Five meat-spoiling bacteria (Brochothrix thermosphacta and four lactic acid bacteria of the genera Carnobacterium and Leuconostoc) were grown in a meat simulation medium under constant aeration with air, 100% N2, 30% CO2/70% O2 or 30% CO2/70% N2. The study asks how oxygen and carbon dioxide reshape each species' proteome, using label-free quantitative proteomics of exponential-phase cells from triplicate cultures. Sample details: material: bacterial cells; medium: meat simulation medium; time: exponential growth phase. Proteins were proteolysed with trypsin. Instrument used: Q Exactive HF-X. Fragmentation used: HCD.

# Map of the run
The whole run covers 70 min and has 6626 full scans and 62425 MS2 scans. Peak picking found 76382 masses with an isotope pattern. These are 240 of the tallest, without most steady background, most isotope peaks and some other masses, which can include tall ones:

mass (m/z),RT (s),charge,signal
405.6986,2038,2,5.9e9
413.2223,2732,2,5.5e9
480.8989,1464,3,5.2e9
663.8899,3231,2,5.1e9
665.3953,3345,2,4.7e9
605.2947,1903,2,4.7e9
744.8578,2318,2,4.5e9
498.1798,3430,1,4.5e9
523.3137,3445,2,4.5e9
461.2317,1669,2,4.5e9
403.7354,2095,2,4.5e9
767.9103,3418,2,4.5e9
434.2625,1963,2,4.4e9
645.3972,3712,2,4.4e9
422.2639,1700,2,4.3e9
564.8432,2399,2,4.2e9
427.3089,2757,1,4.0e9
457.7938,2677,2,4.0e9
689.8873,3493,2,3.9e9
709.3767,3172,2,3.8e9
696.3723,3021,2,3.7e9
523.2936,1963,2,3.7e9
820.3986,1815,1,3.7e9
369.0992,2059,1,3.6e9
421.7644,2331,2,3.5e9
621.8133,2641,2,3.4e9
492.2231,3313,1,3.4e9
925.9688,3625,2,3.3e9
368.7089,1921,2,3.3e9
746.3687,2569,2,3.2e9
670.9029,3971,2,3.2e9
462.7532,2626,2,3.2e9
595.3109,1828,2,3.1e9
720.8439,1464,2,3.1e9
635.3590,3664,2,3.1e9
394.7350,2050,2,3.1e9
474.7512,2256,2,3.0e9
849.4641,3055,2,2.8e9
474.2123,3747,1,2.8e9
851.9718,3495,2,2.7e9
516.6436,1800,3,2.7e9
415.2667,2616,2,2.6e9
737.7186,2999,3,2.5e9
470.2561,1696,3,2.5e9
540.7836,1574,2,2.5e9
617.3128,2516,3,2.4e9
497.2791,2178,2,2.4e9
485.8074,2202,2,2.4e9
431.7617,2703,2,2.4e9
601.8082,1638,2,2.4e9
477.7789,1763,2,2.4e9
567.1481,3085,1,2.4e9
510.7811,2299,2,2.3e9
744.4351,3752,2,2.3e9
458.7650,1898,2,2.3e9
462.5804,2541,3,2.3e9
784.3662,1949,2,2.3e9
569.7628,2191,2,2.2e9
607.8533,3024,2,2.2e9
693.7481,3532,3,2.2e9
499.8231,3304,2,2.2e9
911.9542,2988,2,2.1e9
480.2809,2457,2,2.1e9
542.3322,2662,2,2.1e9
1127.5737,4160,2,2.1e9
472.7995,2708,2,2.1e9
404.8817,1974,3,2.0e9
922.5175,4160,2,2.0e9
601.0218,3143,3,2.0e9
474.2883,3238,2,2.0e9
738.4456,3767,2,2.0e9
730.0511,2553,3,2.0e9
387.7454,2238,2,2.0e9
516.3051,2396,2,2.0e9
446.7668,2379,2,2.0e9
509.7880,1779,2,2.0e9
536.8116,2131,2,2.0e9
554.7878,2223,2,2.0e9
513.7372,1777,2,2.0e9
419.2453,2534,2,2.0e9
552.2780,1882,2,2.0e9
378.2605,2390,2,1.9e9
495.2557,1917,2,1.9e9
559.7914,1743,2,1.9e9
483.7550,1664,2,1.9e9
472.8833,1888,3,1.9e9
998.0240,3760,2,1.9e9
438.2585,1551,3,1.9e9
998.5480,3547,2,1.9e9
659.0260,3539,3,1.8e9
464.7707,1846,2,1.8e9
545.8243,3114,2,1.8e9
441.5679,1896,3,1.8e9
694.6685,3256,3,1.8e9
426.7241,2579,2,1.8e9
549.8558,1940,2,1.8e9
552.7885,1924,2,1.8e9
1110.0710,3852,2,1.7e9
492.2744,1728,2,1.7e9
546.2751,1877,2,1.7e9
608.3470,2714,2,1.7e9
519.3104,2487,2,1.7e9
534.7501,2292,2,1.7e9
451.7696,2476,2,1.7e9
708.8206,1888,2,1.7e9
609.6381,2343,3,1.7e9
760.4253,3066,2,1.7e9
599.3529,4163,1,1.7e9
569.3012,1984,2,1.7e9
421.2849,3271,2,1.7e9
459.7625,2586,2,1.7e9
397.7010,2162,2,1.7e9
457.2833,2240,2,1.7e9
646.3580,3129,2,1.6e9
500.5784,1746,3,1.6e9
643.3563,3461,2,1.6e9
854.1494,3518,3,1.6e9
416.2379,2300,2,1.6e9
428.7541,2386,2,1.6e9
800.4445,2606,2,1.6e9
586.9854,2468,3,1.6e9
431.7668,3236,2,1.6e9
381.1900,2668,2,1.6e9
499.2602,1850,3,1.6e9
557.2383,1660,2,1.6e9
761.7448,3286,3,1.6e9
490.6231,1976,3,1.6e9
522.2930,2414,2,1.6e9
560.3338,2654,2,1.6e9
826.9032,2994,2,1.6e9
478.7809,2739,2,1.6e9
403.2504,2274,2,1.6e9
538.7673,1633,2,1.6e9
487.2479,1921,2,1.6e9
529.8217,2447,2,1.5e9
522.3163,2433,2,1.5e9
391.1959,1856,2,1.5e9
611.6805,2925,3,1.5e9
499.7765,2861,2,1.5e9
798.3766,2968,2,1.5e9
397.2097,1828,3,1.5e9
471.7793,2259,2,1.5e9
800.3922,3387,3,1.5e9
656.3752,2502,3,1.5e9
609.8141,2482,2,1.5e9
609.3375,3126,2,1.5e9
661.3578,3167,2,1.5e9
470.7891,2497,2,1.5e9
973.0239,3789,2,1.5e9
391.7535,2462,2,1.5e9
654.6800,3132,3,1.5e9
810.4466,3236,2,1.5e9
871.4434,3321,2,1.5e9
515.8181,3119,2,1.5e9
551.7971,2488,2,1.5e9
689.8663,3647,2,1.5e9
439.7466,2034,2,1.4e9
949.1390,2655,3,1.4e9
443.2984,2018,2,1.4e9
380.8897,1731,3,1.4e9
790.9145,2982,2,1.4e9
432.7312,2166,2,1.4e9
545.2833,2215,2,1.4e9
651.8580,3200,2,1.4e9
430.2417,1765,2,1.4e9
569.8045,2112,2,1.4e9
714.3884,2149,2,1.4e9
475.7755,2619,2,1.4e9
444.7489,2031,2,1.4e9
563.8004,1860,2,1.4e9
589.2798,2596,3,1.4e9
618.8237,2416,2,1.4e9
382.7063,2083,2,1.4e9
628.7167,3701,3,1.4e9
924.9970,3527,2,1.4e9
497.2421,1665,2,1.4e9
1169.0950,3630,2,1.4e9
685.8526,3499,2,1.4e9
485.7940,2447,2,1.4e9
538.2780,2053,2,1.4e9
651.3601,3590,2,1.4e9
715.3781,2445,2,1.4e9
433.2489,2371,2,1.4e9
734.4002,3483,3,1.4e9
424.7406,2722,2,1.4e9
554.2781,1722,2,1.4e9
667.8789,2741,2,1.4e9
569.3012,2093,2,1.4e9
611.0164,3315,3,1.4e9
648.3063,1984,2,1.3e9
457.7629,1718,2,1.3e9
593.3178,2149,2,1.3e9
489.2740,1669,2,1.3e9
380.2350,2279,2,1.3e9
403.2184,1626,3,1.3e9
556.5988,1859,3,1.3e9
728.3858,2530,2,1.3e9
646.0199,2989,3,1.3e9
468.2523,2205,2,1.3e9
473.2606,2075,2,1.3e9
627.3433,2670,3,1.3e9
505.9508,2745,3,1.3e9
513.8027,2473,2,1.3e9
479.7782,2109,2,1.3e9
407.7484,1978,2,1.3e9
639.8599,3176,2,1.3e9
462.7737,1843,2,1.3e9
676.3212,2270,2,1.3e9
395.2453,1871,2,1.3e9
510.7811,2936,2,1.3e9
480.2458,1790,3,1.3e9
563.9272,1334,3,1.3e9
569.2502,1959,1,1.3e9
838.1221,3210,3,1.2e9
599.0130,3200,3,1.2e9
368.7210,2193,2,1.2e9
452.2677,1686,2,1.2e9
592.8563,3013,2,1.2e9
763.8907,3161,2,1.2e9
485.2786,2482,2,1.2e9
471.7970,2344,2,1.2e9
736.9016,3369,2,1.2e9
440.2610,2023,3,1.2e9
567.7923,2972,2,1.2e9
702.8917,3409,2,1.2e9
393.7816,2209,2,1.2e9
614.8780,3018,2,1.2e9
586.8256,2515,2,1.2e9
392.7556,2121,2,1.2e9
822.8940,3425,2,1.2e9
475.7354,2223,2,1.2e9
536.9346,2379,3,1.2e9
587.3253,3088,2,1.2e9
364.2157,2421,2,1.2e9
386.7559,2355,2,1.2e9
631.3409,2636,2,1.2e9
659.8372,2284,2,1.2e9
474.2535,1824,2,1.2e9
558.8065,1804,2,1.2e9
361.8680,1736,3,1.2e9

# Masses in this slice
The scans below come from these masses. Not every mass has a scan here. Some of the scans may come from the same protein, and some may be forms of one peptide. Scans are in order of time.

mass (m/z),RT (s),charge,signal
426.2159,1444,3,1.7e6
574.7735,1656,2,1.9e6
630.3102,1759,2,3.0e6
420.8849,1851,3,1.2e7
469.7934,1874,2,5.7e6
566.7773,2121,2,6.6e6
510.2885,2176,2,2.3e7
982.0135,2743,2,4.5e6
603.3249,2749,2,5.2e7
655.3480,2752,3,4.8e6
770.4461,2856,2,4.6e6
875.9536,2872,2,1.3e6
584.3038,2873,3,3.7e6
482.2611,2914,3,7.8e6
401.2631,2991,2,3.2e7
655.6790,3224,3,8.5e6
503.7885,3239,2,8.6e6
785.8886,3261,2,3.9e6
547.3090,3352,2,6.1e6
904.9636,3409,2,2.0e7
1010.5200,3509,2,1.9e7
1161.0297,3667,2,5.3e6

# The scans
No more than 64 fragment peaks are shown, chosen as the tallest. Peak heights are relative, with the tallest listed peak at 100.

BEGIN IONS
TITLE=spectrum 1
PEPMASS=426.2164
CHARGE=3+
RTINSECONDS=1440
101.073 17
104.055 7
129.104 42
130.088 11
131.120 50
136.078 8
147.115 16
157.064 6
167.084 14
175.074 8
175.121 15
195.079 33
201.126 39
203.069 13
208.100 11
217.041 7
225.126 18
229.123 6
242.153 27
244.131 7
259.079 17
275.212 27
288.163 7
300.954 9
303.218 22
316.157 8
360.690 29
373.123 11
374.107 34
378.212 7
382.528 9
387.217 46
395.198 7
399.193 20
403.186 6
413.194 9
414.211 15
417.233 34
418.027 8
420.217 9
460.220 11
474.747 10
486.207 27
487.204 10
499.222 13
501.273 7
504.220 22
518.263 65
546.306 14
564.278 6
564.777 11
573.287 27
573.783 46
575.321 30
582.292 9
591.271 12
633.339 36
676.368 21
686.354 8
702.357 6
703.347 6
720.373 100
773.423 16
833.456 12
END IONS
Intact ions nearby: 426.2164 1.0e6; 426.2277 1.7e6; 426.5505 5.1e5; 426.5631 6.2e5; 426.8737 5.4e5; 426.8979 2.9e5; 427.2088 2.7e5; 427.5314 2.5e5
Putative IDs: {"QM[+15.9949]DLPTGQDKK": "99%"}
Protein: Type III restriction-modification system DNA endonuclease res (hsdR, A0A1Z5AXF8)
Ions assigned: 101.07 [a1], 104.06 [M immonium], 129.10 [y1-H2O], 130.09 [y1-NH3], 147.12 [y1], 259.08 [b2-NH3], 275.21 [y2], 288.16 [y5(2+)], 373.12 [b3-H2O], 374.11 [b3-NH3], 378.21 [y7-H2O(2+)], 387.22 [y7(2+)], 420.22 [prec-H2O(3+)], 486.21 [b4-H2O], 499.22 [PTGQD internal], 501.27 [y9(2+)], 504.22 [b4], 575.32 [y5], 676.37 [y6], 773.42 [y7]

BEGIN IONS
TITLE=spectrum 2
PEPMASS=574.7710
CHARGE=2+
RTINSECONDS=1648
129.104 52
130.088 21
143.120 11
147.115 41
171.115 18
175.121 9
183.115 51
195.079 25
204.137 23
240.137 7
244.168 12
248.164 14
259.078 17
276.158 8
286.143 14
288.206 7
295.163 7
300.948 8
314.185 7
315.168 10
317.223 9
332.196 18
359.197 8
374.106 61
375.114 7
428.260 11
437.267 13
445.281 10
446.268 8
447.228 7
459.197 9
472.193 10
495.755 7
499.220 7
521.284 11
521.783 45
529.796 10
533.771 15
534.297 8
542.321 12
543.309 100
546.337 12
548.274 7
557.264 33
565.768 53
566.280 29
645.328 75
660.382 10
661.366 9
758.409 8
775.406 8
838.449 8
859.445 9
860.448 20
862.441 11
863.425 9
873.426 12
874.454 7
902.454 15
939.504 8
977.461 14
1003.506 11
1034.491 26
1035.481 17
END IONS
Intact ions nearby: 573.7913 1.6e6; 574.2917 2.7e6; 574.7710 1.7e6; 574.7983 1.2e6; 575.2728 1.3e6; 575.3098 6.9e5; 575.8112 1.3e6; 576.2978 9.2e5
Against scan 1, this peptide measures about 128.10 Da lighter. Shared peaks include that scan's y1. Shifted by that mass: that scan's y5 to 447.23 (y4 here), y6 to 548.27 (y5 here), y7 to 645.33 (y6 here).
Putative IDs: {"QM[+15.9949]DLPTGQDK": "90%"}
Protein: Type III restriction-modification system DNA endonuclease res (hsdR, A0A1Z5AXF8)
Ions assigned: 129.10 [y1-H2O], 130.09 [y1-NH3], 147.12 [y1], 259.08 [b2-NH3], 374.11 [b3-NH3], 447.23 [y4], 499.22 [PTGQD internal], 548.27 [y5], 565.77 [prec-H2O(2+)], 645.33 [y6], 758.41 [y7], 873.43 [y8]
Probably co-isolated: LGDSDNTIQGK, charge 2, m/z 574.29; its peaks: 171.12 [b2], 204.14 [y2], 286.14 [b3], 332.20 [y3], 445.28 [y4], 775.41 [y7], 862.44 [y8], 977.46 [y9], 1034.49 [y10]

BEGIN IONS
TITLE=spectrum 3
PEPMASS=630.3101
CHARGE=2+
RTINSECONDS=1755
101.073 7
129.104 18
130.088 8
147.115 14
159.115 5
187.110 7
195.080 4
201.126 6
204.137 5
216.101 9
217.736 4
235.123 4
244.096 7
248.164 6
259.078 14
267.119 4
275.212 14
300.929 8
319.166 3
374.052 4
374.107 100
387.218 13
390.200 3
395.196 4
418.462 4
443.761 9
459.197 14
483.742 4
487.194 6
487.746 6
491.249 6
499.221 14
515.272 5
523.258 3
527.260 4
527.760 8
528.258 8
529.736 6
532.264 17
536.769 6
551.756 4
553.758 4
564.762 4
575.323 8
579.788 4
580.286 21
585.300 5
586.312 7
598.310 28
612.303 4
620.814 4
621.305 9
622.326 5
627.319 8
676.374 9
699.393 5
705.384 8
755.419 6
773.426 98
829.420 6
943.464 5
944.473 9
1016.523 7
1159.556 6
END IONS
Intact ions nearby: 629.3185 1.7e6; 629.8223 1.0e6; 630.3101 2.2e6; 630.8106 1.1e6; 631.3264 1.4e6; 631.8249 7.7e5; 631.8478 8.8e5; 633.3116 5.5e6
Compared with scan 1, the neutral mass is about 17.02 Da lighter. The peaks in common include that scan's y1, y2, y5, y6, y7 and y7(2+). Shifted by that mass: that scan's b4 to 487.19.
Putative IDs: {"[-17.0265]-QM[+15.9949]DLPTGQDKK": "99%"}
Protein: Type III restriction-modification system DNA endonuclease res (hsdR, A0A1Z5AXF8)
Ions assigned: 101.07 [Q immonium], 129.10 [y1-H2O], 130.09 [y1-NH3], 147.12 [y1], 195.08 [b2-CH4SO], 216.10 [QD-CO internal], 244.10 [QD internal], 259.08 [b2], 275.21 [y2], 374.11 [b3], 387.22 [y7(2+)], 443.76 [y8(2+)], 459.20 [a4], 487.19 [b4], 499.22 [PTGQD internal], 575.32 [y5], 598.31 [prec-CH4SO(2+)], 621.31 [prec-H2O(2+)], 627.32 [PTGQDK internal], 676.37 [y6], 755.42 [y7-H2O], 773.43 [y7]

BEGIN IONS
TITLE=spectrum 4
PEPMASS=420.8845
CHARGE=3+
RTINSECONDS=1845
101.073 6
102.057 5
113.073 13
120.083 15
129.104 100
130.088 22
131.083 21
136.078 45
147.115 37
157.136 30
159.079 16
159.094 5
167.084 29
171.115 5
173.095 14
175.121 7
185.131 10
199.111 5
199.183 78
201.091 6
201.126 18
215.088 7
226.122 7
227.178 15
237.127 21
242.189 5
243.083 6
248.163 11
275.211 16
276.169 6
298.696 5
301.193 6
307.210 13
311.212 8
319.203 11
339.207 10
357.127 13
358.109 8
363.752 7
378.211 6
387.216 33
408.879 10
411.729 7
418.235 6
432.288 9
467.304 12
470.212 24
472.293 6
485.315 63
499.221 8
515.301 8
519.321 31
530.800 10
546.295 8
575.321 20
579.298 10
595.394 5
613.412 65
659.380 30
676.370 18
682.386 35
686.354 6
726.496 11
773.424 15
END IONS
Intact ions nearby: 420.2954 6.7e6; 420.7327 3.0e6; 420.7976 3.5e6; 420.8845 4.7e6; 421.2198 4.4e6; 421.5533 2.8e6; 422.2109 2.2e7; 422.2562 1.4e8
Against scan 1, the neutral mass is about 16.00 Da lighter. Shared peaks include scan 1's y1, y2, y5, y6, y7 and y7(2+).
Putative IDs: {"QMDLPTGQDKK": "99%"}
Protein: Type III restriction-modification system DNA endonuclease res (hsdR, A0A1Z5AXF8)
Ions assigned: 101.07 [a1], 129.10 [y1-H2O], 130.09 [y1-NH3], 147.12 [y1], 243.08 [b2-NH3], 275.21 [y2], 357.13 [b3-H2O], 358.11 [b3-NH3], 378.21 [y7-H2O(2+)], 387.22 [y7(2+)], 470.21 [b4-H2O], 575.32 [y5], 676.37 [y6], 773.42 [y7]

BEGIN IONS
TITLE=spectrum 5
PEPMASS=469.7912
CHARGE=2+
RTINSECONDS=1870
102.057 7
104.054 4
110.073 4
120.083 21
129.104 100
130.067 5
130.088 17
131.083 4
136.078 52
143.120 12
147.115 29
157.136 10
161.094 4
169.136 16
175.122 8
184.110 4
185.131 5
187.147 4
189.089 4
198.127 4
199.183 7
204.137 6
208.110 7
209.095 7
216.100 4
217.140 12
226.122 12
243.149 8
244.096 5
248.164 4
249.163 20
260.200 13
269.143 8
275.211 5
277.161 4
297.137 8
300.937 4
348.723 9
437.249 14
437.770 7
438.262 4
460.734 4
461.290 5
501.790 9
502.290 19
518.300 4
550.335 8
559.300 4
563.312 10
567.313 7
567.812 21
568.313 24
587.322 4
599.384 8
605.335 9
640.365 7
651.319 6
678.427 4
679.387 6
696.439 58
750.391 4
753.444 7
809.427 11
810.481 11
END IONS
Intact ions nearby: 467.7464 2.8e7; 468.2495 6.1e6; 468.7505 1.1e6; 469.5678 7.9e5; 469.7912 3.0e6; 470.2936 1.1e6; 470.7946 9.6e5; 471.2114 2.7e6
Putative IDs: {"KNPPIEIK": "90%"}
Protein: Type III restriction-modification system DNA endonuclease res (hsdR, A0A1Z5AXF8)
Ions assigned: 102.06 [E immonium], 129.10 [y1-H2O], 130.09 [y1-NH3], 147.12 [y1], 226.12 [b2-NH3], 243.15 [b2], 260.20 [y2], 348.72 [y6(2+)], 550.34 [PPIEI internal], 599.38 [y5], 678.43 [y6-H2O], 679.39 [b6], 696.44 [y6], 810.48 [y7]

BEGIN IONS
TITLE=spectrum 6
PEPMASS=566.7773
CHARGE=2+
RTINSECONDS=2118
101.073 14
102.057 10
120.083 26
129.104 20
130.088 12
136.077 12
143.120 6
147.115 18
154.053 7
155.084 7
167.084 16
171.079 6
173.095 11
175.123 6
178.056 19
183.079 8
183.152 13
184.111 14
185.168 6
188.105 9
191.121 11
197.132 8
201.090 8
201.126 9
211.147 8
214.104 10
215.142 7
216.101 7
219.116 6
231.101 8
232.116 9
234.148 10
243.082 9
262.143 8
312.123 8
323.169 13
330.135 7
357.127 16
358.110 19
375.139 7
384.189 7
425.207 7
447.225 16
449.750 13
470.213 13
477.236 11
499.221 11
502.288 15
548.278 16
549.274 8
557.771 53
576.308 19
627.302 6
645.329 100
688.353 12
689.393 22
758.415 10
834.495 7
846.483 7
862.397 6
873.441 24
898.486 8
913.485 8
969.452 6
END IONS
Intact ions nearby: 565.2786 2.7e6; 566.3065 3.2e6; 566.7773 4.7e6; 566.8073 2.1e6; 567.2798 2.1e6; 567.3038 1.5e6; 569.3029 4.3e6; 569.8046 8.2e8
Relative to scan 2, the neutral mass is about 15.99 Da lighter. The peaks in common include scan 2's y1, y4, y5, y6, y7 and y8.
Putative IDs: {"QMDLPTGQDK": "99%"}
Protein: Type III restriction-modification system DNA endonuclease res (hsdR, A0A1Z5AXF8)
Ions assigned: 101.07 [a1], 129.10 [y1-H2O], 130.09 [y1-NH3], 147.12 [y1], 183.15 [LP-CO internal], 211.15 [LP internal], 232.12 [a2], 243.08 [b2-NH3], 262.14 [y2], 323.17 [y6(2+)], 357.13 [b3-H2O], 358.11 [b3-NH3], 375.14 [b3], 447.23 [y4], 470.21 [b4-H2O], 499.22 [PTGQD internal], 548.28 [y5], 557.77 [prec-H2O(2+)], 645.33 [y6], 758.42 [y7], 873.44 [y8]

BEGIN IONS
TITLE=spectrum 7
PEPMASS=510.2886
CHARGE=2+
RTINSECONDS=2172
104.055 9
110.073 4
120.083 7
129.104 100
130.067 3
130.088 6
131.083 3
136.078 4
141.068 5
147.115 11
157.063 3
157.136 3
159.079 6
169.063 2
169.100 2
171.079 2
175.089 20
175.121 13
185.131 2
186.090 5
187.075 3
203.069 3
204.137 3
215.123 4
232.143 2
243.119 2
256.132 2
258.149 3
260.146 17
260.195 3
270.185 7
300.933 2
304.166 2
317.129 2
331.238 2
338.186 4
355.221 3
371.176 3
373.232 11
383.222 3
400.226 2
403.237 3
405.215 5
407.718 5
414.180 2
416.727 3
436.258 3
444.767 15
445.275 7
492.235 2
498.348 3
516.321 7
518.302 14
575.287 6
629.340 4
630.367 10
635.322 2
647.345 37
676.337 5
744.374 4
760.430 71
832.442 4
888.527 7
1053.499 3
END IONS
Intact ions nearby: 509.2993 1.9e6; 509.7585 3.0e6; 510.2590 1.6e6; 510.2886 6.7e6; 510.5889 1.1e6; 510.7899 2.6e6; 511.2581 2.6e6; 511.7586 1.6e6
Putative IDs: {"MKIEITER": "99%"}
Protein: HesB/YadR/YfhF family protein (RAK27_16580, A0AAW9K3B3)
Ions assigned: 104.06 [M immonium], 175.12 [y1], 243.12 [b2-NH3], 260.15 [b2], 304.17 [y2], 355.22 [b3-H2O], 373.23 [b3], 405.22 [y3], 436.26 [y7-NH3(2+)], 444.77 [y7(2+)], 518.30 [y4], 629.34 [y5-H2O], 647.35 [y5], 760.43 [y6], 888.53 [y7]

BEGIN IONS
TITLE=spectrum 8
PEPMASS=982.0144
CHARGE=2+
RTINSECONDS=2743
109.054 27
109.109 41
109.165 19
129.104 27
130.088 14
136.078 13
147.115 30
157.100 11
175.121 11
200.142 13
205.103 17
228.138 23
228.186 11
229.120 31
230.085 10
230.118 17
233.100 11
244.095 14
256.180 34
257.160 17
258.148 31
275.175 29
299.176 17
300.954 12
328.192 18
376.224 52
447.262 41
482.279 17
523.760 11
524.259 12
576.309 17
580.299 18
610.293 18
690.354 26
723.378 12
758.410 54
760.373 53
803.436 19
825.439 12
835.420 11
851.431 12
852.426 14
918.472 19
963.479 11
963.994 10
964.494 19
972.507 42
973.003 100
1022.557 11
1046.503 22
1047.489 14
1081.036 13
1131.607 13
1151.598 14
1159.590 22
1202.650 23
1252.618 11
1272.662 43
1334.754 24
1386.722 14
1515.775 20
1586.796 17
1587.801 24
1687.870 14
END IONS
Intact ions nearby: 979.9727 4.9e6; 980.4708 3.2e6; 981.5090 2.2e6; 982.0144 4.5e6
Putative IDs: {"RVPEYDTANLLNEATQK isolated at M+1": "99%"}
Protein: Type III restriction-modification system DNA endonuclease res (hsdR, A0A1Z5AXF8)
Ions assigned: 129.10 [y1-H2O], 130.09 [y1-NH3], 136.08 [Y immonium], 147.12 [y1], 200.14 [NL-CO internal], 228.14 [NL internal], 228.19 [a2], 230.12 [TQ internal], 244.10 [NE internal], 256.18 [b2], 258.15 [y2-NH3], 275.18 [y2], 299.18 [ANL internal], 376.22 [y3], 447.26 [y4], 482.28 [b4], 523.76 [b9(2+)], 524.26 [b9(2+) M+1], 576.31 [y5], 580.30 [b10(2+)], 690.35 [y6], 760.37 [b6], 803.44 [y7], 835.42 [b15-H2O(2+)], 972.51 [prec-H2O(2+)], 973.00 [prec-NH3(2+)], 1046.50 [b9], 1159.59 [b10], 1202.65 [y11], 1386.72 [b12], 1515.78 [b13], 1586.80 [b14], 1587.80 [b14 M+1]

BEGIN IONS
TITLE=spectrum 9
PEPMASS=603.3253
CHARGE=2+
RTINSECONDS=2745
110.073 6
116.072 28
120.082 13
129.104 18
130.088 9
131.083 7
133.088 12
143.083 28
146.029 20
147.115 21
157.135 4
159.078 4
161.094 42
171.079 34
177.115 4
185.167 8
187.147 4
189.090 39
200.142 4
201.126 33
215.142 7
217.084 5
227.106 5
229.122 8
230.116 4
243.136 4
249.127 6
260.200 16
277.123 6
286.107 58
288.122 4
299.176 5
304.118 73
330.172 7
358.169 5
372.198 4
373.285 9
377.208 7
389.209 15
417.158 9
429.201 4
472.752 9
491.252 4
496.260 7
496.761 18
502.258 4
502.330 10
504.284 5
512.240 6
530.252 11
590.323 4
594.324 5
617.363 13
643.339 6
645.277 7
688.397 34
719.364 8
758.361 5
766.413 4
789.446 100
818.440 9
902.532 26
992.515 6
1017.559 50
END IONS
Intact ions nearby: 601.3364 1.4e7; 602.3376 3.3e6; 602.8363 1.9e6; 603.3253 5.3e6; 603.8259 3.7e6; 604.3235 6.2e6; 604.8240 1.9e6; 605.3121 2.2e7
Putative IDs: {"STDITADEILK": "99%"}
Protein: Type III restriction-modification system DNA endonuclease res (hsdR, A0A1Z5AXF8)
Ions assigned: 129.10 [y1-H2O], 130.09 [y1-NH3], 147.12 [y1], 161.09 [a2], 171.08 [b2-H2O], 187.15 [IT-CO internal], 189.09 [b2], 201.13 [DI-CO internal], 215.14 [IT internal], 217.08 [TD internal], 229.12 [DI internal], 243.14 [EI internal], 260.20 [y2], 286.11 [b3-H2O], 288.12 [TAD internal], 304.12 [b3], 330.17 [TDI internal], 358.17 [DEI internal], 373.29 [y3], 429.20 [ADEI internal], 502.33 [y4], 594.32 [prec-H2O(2+)], 617.36 [y5], 688.40 [y6], 789.45 [y7], 902.53 [y8], 1017.56 [y9]

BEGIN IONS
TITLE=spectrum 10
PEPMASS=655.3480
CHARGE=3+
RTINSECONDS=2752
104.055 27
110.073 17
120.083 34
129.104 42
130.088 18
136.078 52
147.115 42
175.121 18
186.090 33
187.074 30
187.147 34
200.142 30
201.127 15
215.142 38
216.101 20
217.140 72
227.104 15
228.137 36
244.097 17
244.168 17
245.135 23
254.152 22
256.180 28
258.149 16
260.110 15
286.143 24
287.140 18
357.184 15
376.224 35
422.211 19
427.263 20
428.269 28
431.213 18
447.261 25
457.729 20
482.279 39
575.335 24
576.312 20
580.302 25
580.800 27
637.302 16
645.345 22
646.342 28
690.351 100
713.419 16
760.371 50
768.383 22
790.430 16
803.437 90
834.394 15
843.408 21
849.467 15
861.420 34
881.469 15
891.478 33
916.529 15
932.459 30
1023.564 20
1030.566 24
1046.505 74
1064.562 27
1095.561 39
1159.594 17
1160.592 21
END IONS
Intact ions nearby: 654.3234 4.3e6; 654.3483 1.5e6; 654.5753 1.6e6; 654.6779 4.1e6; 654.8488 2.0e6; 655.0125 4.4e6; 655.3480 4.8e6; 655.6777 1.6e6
Putative IDs: {"RVPEYDTANLLNEATQK isolated at M+2": "99%"}
Protein: Type III restriction-modification system DNA endonuclease res (hsdR, A0A1Z5AXF8)
Ions assigned: 120.08 [b2-NH3(2+)], 129.10 [y1-H2O], 130.09 [y1-NH3], 136.08 [Y immonium], 147.12 [y1], 186.09 [AN internal], 200.14 [NL-CO internal], 216.10 [NE-CO internal], 227.10 [PE internal], 228.14 [NL internal], 244.10 [NE internal], 256.18 [b2], 258.15 [y2-NH3], 287.14 [TAN internal], 357.18 [LNE internal], 376.22 [y3], 422.21 [b7-H2O(2+)], 431.21 [b7(2+)], 447.26 [y4], 457.73 [b8-H2O(2+)], 482.28 [b4], 576.31 [y5], 580.30 [b10(2+)], 580.80 [b10(2+) M+1], 645.35 [b5], 646.34 [b5 M+1], 690.35 [y6], 760.37 [b6], 803.44 [y7], 843.41 [b7-H2O], 861.42 [b7], 916.53 [y8], 932.46 [b8], 1030.57 [y9], 1046.51 [b9], 1159.59 [b10], 1160.59 [b10 M+1]

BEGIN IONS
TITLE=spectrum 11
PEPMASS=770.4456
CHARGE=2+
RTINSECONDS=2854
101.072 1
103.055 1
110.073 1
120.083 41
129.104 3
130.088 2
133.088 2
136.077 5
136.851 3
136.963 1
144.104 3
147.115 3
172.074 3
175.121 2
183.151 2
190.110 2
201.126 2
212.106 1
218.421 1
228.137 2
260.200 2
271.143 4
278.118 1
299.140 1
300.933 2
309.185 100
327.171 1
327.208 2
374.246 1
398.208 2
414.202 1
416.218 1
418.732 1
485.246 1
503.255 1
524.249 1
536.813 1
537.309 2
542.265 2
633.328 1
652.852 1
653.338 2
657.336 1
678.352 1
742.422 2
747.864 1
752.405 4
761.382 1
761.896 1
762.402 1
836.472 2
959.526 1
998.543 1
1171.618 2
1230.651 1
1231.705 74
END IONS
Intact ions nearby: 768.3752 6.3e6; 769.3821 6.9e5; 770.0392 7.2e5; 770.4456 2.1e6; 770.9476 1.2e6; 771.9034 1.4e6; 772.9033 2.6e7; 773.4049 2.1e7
Putative IDs: unidentified

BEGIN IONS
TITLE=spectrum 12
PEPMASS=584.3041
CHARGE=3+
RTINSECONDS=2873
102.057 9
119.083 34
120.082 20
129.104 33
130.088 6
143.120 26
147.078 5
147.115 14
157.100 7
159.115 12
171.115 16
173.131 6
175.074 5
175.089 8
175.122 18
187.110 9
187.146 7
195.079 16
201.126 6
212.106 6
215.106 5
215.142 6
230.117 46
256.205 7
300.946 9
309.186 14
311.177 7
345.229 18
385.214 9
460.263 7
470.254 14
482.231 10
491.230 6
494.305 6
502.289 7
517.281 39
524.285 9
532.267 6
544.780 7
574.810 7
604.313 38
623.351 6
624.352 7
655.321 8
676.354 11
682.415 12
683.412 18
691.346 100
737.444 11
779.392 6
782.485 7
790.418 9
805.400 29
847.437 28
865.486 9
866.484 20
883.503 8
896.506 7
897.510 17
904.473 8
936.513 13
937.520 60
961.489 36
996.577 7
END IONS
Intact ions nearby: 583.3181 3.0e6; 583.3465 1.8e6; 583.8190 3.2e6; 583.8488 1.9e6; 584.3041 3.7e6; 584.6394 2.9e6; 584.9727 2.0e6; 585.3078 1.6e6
Putative IDs: {"KWFVDEVGVSSGDAVR": "99%"}
Protein: HesB/YadR/YfhF family protein (RAK27_16580, A0AAW9K3B3)
Ions assigned: 102.06 [E immonium], 120.08 [F immonium], 175.12 [y1], 345.23 [y3], 385.21 [EVGV internal], 517.28 [y5], 604.31 [y6], 676.35 [b5], 691.35 [y7], 790.42 [y8], 805.40 [b6], 847.44 [y9], 904.47 [b7], 961.49 [b8]

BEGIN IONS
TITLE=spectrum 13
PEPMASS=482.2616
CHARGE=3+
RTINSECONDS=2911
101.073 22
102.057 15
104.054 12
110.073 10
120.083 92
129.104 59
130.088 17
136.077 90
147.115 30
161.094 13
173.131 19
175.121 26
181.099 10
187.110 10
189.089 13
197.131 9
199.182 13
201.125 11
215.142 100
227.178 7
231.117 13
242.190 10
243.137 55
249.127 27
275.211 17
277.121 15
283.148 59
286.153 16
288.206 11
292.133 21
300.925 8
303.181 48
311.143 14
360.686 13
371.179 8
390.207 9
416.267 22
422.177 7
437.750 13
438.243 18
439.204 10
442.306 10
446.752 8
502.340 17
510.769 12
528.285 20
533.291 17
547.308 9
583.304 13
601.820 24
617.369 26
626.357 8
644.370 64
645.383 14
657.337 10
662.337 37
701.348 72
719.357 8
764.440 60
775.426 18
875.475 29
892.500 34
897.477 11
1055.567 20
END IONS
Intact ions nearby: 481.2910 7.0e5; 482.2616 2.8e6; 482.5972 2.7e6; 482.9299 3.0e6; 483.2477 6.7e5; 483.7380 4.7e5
Putative IDs: {"LEFYQFDNLKK": "99%"}
Protein: Type III restriction-modification system DNA endonuclease res (hsdR, A0A1Z5AXF8)
Ions assigned: 101.07 [Q immonium], 102.06 [E immonium], 120.08 [F immonium], 129.10 [y1-H2O], 130.09 [y1-NH3], 136.08 [Y immonium], 147.12 [y1], 215.14 [a2], 242.19 [LK internal], 243.14 [b2], 249.13 [EF-CO internal], 275.21 [y2], 277.12 [EF internal], 283.15 [FY-CO internal], 292.13 [YQ internal], 311.14 [FY internal], 390.21 [b3], 437.75 [y7-H2O(2+)], 438.24 [y7-NH3(2+)], 439.20 [FYQ internal], 446.75 [y7(2+)], 502.34 [y4], 528.29 [y8(2+)], 601.82 [y9(2+)], 617.37 [y5], 657.34 [y10-H2O(2+)], 764.44 [y6], 875.48 [y7-NH3], 892.50 [y7], 1055.57 [y8]

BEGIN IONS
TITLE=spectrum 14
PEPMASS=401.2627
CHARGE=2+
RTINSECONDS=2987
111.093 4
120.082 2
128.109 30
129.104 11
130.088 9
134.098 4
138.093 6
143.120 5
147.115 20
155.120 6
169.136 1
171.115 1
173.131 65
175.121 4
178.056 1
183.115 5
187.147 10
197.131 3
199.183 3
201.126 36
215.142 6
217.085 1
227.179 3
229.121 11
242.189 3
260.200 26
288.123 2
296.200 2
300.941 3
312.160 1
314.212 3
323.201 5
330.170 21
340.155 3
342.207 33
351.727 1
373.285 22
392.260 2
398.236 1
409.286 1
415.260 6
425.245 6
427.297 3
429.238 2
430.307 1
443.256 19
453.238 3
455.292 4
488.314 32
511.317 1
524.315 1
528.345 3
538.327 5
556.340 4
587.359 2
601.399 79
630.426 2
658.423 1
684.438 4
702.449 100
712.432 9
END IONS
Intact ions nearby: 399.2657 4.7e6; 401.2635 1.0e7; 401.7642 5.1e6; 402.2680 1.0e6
Putative IDs: {"VTIDLLK": "99%"}
Protein: Type III restriction-modification system DNA endonuclease res (hsdR, A0A1Z5AXF8)
Ions assigned: 129.10 [y1-H2O], 130.09 [y1-NH3], 147.12 [y1], 173.13 [a2], 183.12 [b2-H2O], 187.15 [TI-CO internal], 197.13 [TI-H2O internal], 199.18 [LL-CO internal], 201.13 [b2], 215.14 [TI internal], 227.18 [LL internal], 229.12 [ID internal], 242.19 [y2-H2O], 260.20 [y2], 296.20 [b3-H2O], 312.16 [TID-H2O internal], 314.21 [b3], 330.17 [TID internal], 342.21 [IDL internal], 351.73 [y6(2+)], 373.29 [y3], 392.26 [prec-H2O(2+)], 429.24 [b4], 443.26 [TIDL internal], 455.29 [IDLL internal], 488.31 [y4], 524.32 [b5-H2O], 601.40 [y5], 684.44 [y6-H2O], 702.45 [y6]

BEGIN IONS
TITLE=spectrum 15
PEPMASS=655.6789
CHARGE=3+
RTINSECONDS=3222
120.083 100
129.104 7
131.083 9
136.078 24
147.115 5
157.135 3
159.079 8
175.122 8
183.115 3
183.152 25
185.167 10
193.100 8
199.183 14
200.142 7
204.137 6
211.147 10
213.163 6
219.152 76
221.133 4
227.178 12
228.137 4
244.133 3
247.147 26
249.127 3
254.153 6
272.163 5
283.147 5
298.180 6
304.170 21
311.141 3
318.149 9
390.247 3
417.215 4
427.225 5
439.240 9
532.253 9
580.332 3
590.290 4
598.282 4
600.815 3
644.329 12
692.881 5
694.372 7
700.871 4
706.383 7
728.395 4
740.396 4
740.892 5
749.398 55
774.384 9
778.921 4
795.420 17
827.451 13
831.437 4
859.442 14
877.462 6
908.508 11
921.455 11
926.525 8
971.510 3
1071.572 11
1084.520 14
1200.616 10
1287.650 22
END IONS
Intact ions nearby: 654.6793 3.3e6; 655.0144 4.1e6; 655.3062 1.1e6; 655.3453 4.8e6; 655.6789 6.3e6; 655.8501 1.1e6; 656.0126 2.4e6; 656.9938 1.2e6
Putative IDs: {"FVGYPISEYLTNYNKR isolated at M+1": "99%"}
Protein: Type III restriction-modification system DNA endonuclease res (hsdR, A0A1Z5AXF8)
Ions assigned: 120.08 [F immonium], 136.08 [Y immonium], 175.12 [y1], 183.15 [PI-CO internal], 211.15 [PI internal], 219.15 [a2], 247.15 [b2], 298.18 [PIS internal], 304.17 [b3], 318.15 [GYP internal], 417.22 [VGYP internal], 427.23 [PISE internal], 580.33 [y4], 590.29 [PISEY internal], 600.82 [y9(2+)], 644.33 [y10(2+)], 694.37 [y5], 700.87 [y11(2+)], 740.40 [y12-H2O(2+)], 740.89 [y12-NH3(2+)], 749.40 [y12(2+)], 795.42 [y6], 859.44 [y14(2+)], 908.51 [y7], 1071.57 [y8], 1200.62 [y9], 1287.65 [y10]

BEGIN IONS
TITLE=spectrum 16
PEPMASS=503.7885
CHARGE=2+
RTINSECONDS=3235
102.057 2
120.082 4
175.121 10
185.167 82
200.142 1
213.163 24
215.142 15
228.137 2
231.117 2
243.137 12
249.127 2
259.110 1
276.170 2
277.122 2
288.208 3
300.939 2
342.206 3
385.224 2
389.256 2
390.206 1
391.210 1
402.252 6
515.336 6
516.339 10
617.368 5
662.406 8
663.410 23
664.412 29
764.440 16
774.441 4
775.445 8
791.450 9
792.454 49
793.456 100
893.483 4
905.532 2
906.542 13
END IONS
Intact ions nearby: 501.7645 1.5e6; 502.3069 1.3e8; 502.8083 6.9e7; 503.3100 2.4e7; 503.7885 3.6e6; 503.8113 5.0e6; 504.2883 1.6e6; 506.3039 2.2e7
Putative IDs: {"LEFDLITR": "99%"}
Protein: Type III restriction-modification system DNA endonuclease res (hsdR, A0A1Z5AXF8)
Ions assigned: 102.06 [E immonium], 120.08 [F immonium], 175.12 [y1], 215.14 [a2], 243.14 [b2], 276.17 [y2], 389.26 [y3], 390.21 [b3], 617.37 [y5], 764.44 [y6], 893.48 [y7]

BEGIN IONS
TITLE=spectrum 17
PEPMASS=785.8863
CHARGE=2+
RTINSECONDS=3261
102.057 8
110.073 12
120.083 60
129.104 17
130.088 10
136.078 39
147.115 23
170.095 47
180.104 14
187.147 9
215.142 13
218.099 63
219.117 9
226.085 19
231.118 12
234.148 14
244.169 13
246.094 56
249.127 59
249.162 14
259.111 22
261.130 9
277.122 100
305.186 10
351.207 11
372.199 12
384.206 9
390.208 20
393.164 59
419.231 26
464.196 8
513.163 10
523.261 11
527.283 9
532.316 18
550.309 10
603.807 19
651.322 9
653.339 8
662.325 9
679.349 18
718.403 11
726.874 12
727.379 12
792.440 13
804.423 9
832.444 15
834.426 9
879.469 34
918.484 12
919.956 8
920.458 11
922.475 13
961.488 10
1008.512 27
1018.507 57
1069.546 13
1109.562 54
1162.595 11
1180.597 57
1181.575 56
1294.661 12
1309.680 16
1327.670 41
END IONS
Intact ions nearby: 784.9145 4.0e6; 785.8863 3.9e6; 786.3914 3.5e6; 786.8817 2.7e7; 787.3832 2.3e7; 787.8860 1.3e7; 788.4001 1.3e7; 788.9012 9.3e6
Putative IDs: {"EFIYGENWLNASK": "90%"}
Protein: Type III restriction-modification system DNA endonuclease res (hsdR, A0A1Z5AXF8)
Ions assigned: 102.06 [a1], 120.08 [F immonium], 129.10 [y1-H2O], 130.09 [y1-NH3], 136.08 [Y immonium], 147.12 [y1], 234.15 [y2], 249.13 [a2], 259.11 [b2-H2O], 277.12 [b2], 305.19 [y3], 372.20 [b3-H2O], 390.21 [b3], 419.23 [y4], 532.32 [y5], 718.40 [y6], 832.44 [y7], 961.49 [y8], 1018.51 [y9], 1181.58 [y10], 1294.66 [y11]

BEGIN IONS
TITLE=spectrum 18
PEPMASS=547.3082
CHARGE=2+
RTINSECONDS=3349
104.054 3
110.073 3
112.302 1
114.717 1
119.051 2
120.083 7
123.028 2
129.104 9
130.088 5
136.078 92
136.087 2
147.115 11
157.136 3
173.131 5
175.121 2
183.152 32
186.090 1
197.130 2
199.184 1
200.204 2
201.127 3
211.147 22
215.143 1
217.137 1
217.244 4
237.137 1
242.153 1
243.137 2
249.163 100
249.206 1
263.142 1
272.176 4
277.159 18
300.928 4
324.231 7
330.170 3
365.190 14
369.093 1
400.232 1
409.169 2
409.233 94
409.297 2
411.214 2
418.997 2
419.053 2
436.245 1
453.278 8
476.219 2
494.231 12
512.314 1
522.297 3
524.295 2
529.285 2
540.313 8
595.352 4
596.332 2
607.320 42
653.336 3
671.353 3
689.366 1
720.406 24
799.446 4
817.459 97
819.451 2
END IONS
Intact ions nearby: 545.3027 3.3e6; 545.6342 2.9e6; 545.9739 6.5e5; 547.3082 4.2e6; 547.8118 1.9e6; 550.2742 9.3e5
Putative IDs: {"YLPLLESMK": "99%"}
Protein: Type III restriction-modification system DNA endonuclease res (hsdR, A0A1Z5AXF8)
Ions assigned: 104.05 [M immonium], 129.10 [y1-H2O], 130.09 [y1-NH3], 136.08 [Y immonium], 147.12 [y1], 183.15 [LP-CO internal], 211.15 [LP internal], 215.14 [LE-CO internal], 243.14 [LE internal], 249.16 [a2], 277.16 [b2], 324.23 [LPL internal], 330.17 [LES internal], 365.19 [y3], 400.23 [y7-H2O(2+)], 409.23 [y7(2+)], 453.28 [PLLE internal], 476.22 [y4-H2O], 494.23 [y4], 540.31 [PLLES internal], 607.32 [y5], 671.35 [PLLESM internal], 720.41 [y6], 799.45 [y7-H2O], 817.46 [y7]

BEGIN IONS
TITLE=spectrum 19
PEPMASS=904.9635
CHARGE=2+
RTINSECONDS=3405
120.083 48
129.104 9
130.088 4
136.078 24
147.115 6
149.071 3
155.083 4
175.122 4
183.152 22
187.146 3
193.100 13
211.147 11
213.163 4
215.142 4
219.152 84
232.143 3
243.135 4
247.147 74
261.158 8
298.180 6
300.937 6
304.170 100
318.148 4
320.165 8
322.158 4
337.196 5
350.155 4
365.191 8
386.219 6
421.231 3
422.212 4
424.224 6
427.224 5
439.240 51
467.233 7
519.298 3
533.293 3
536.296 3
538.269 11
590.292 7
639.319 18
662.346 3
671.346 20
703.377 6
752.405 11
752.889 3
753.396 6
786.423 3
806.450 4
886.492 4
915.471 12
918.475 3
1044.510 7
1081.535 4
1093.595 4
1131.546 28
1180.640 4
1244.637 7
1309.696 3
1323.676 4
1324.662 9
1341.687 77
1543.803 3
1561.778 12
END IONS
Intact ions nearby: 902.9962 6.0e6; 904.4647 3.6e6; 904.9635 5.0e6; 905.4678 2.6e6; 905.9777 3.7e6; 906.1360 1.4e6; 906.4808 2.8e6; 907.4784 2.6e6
Putative IDs: {"FVGYPISEYLTNYNK isolated at M+1": "99%"}
Protein: Type III restriction-modification system DNA endonuclease res (hsdR, A0A1Z5AXF8)
Ions assigned: 120.08 [F immonium], 129.10 [y1-H2O], 130.09 [y1-NH3], 136.08 [Y immonium], 147.12 [y1], 183.15 [PI-CO internal], 187.15 [LT-CO internal], 211.15 [PI internal], 215.14 [LT internal], 219.15 [a2], 247.15 [b2], 261.16 [y2], 298.18 [PIS internal], 304.17 [b3], 318.15 [GYP internal], 320.17 [VGY internal], 424.22 [y3], 427.22 [PISE internal], 439.24 [a4], 467.23 [b4], 538.27 [y4], 590.29 [PISEY internal], 639.32 [y5], 662.35 [y11-H2O(2+)], 671.35 [y11(2+)], 703.38 [PISEYL internal], 752.41 [y6], 915.47 [y7], 1044.51 [y8], 1131.55 [y9], 1244.64 [y10], 1323.68 [y11-H2O], 1324.66 [y11-NH3], 1341.69 [y11], 1561.78 [y13]

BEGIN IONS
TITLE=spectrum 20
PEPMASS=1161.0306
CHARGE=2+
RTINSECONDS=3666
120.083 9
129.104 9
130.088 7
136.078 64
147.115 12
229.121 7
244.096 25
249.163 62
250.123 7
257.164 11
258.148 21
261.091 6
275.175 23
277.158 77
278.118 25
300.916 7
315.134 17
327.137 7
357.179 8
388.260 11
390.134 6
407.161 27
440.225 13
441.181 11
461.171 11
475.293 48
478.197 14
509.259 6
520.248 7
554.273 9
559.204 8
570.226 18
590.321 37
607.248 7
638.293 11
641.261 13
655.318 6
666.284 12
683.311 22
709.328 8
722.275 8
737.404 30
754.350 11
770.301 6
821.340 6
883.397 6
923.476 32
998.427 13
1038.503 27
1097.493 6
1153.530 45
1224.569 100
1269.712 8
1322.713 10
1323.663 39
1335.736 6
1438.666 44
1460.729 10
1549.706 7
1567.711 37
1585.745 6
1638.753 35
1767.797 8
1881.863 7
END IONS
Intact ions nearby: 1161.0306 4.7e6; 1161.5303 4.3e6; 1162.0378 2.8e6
Putative IDs: {"IYYNEAEDVADDWFDSIQK": "99%"}
Protein: Type III restriction-modification system DNA endonuclease res (hsdR, A0A1Z5AXF8)
Ions assigned: 120.08 [F immonium], 129.10 [y1-H2O], 130.09 [y1-NH3], 136.08 [Y immonium], 147.12 [y1], 244.10 [NE internal], 249.16 [a2], 250.12 [YN-CO internal], 257.16 [y2-H2O], 258.15 [y2-NH3], 275.18 [y2], 277.16 [b2], 278.12 [YN internal], 315.13 [NEA internal], 327.14 [YY internal], 388.26 [y3], 407.16 [YNE internal], 440.23 [b3], 441.18 [YYN internal], 475.29 [y4], 478.20 [YNEA internal], 554.27 [b4], 570.23 [YYNE internal], 590.32 [y5], 655.32 [a5], 666.28 [b5-NH3], 683.31 [b5], 754.35 [b6], 883.40 [b7], 923.48 [y7], 998.43 [b8], 1038.50 [y8], 1097.49 [b9], 1153.53 [y9], 1224.57 [y10], 1438.67 [y12], 1549.71 [y13-H2O], 1567.71 [y13], 1638.75 [y14], 1767.80 [y15]

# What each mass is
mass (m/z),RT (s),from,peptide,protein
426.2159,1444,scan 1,QM[+15.9949]DLPTGQDKK,hsdR
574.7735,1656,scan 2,QM[+15.9949]DLPTGQDK,hsdR
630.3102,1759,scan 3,[-17.0265]-QM[+15.9949]DLPTGQDKK,hsdR
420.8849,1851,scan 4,QMDLPTGQDKK,hsdR
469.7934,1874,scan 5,KNPPIEIK,hsdR
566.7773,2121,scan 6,QMDLPTGQDK,hsdR
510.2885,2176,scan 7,MKIEITER,HesB/YadR/YfhF family protein (A0AAW9K3B3)
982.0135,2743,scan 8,RVPEYDTANLLNEATQK isolated at M+1,hsdR
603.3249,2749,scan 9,STDITADEILK,hsdR
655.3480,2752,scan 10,RVPEYDTANLLNEATQK isolated at M+2,hsdR
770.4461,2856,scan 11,unlabelled,-
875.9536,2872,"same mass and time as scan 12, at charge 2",KWFVDEVGVSSGDAVR,HesB/YadR/YfhF family protein (A0AAW9K3B3)
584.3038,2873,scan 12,KWFVDEVGVSSGDAVR,HesB/YadR/YfhF family protein (A0AAW9K3B3)
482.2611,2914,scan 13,LEFYQFDNLKK,hsdR
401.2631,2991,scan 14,VTIDLLK,hsdR
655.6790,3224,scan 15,FVGYPISEYLTNYNKR isolated at M+1,hsdR
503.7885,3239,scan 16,LEFDLITR,hsdR
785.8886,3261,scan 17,EFIYGENWLNASK,hsdR
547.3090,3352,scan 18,YLPLLESMK,hsdR
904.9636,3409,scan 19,FVGYPISEYLTNYNK isolated at M+1,hsdR
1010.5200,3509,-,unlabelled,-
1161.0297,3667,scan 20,IYYNEAEDVADDWFDSIQK,hsdR

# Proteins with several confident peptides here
- Scans 1, 2, 3, 4, 5, 6, 8, 9, 10, 13, 14, 15, 16, 17, 18, 19 and 20: 13 peptides of Type III restriction-modification system DNA endonuclease res (hsdR, A0A1Z5AXF8). These scans cover residues 398-415, 431-449, 500-532, 545-562, 581-612 and 633-640 of its 809 residues.
- Scans 7 and 12: 2 peptides of HesB/YadR/YfhF family protein (RAK27_16580, A0AAW9K3B3). These scans cover residues 1-8 and 11-26 of its 96 residues.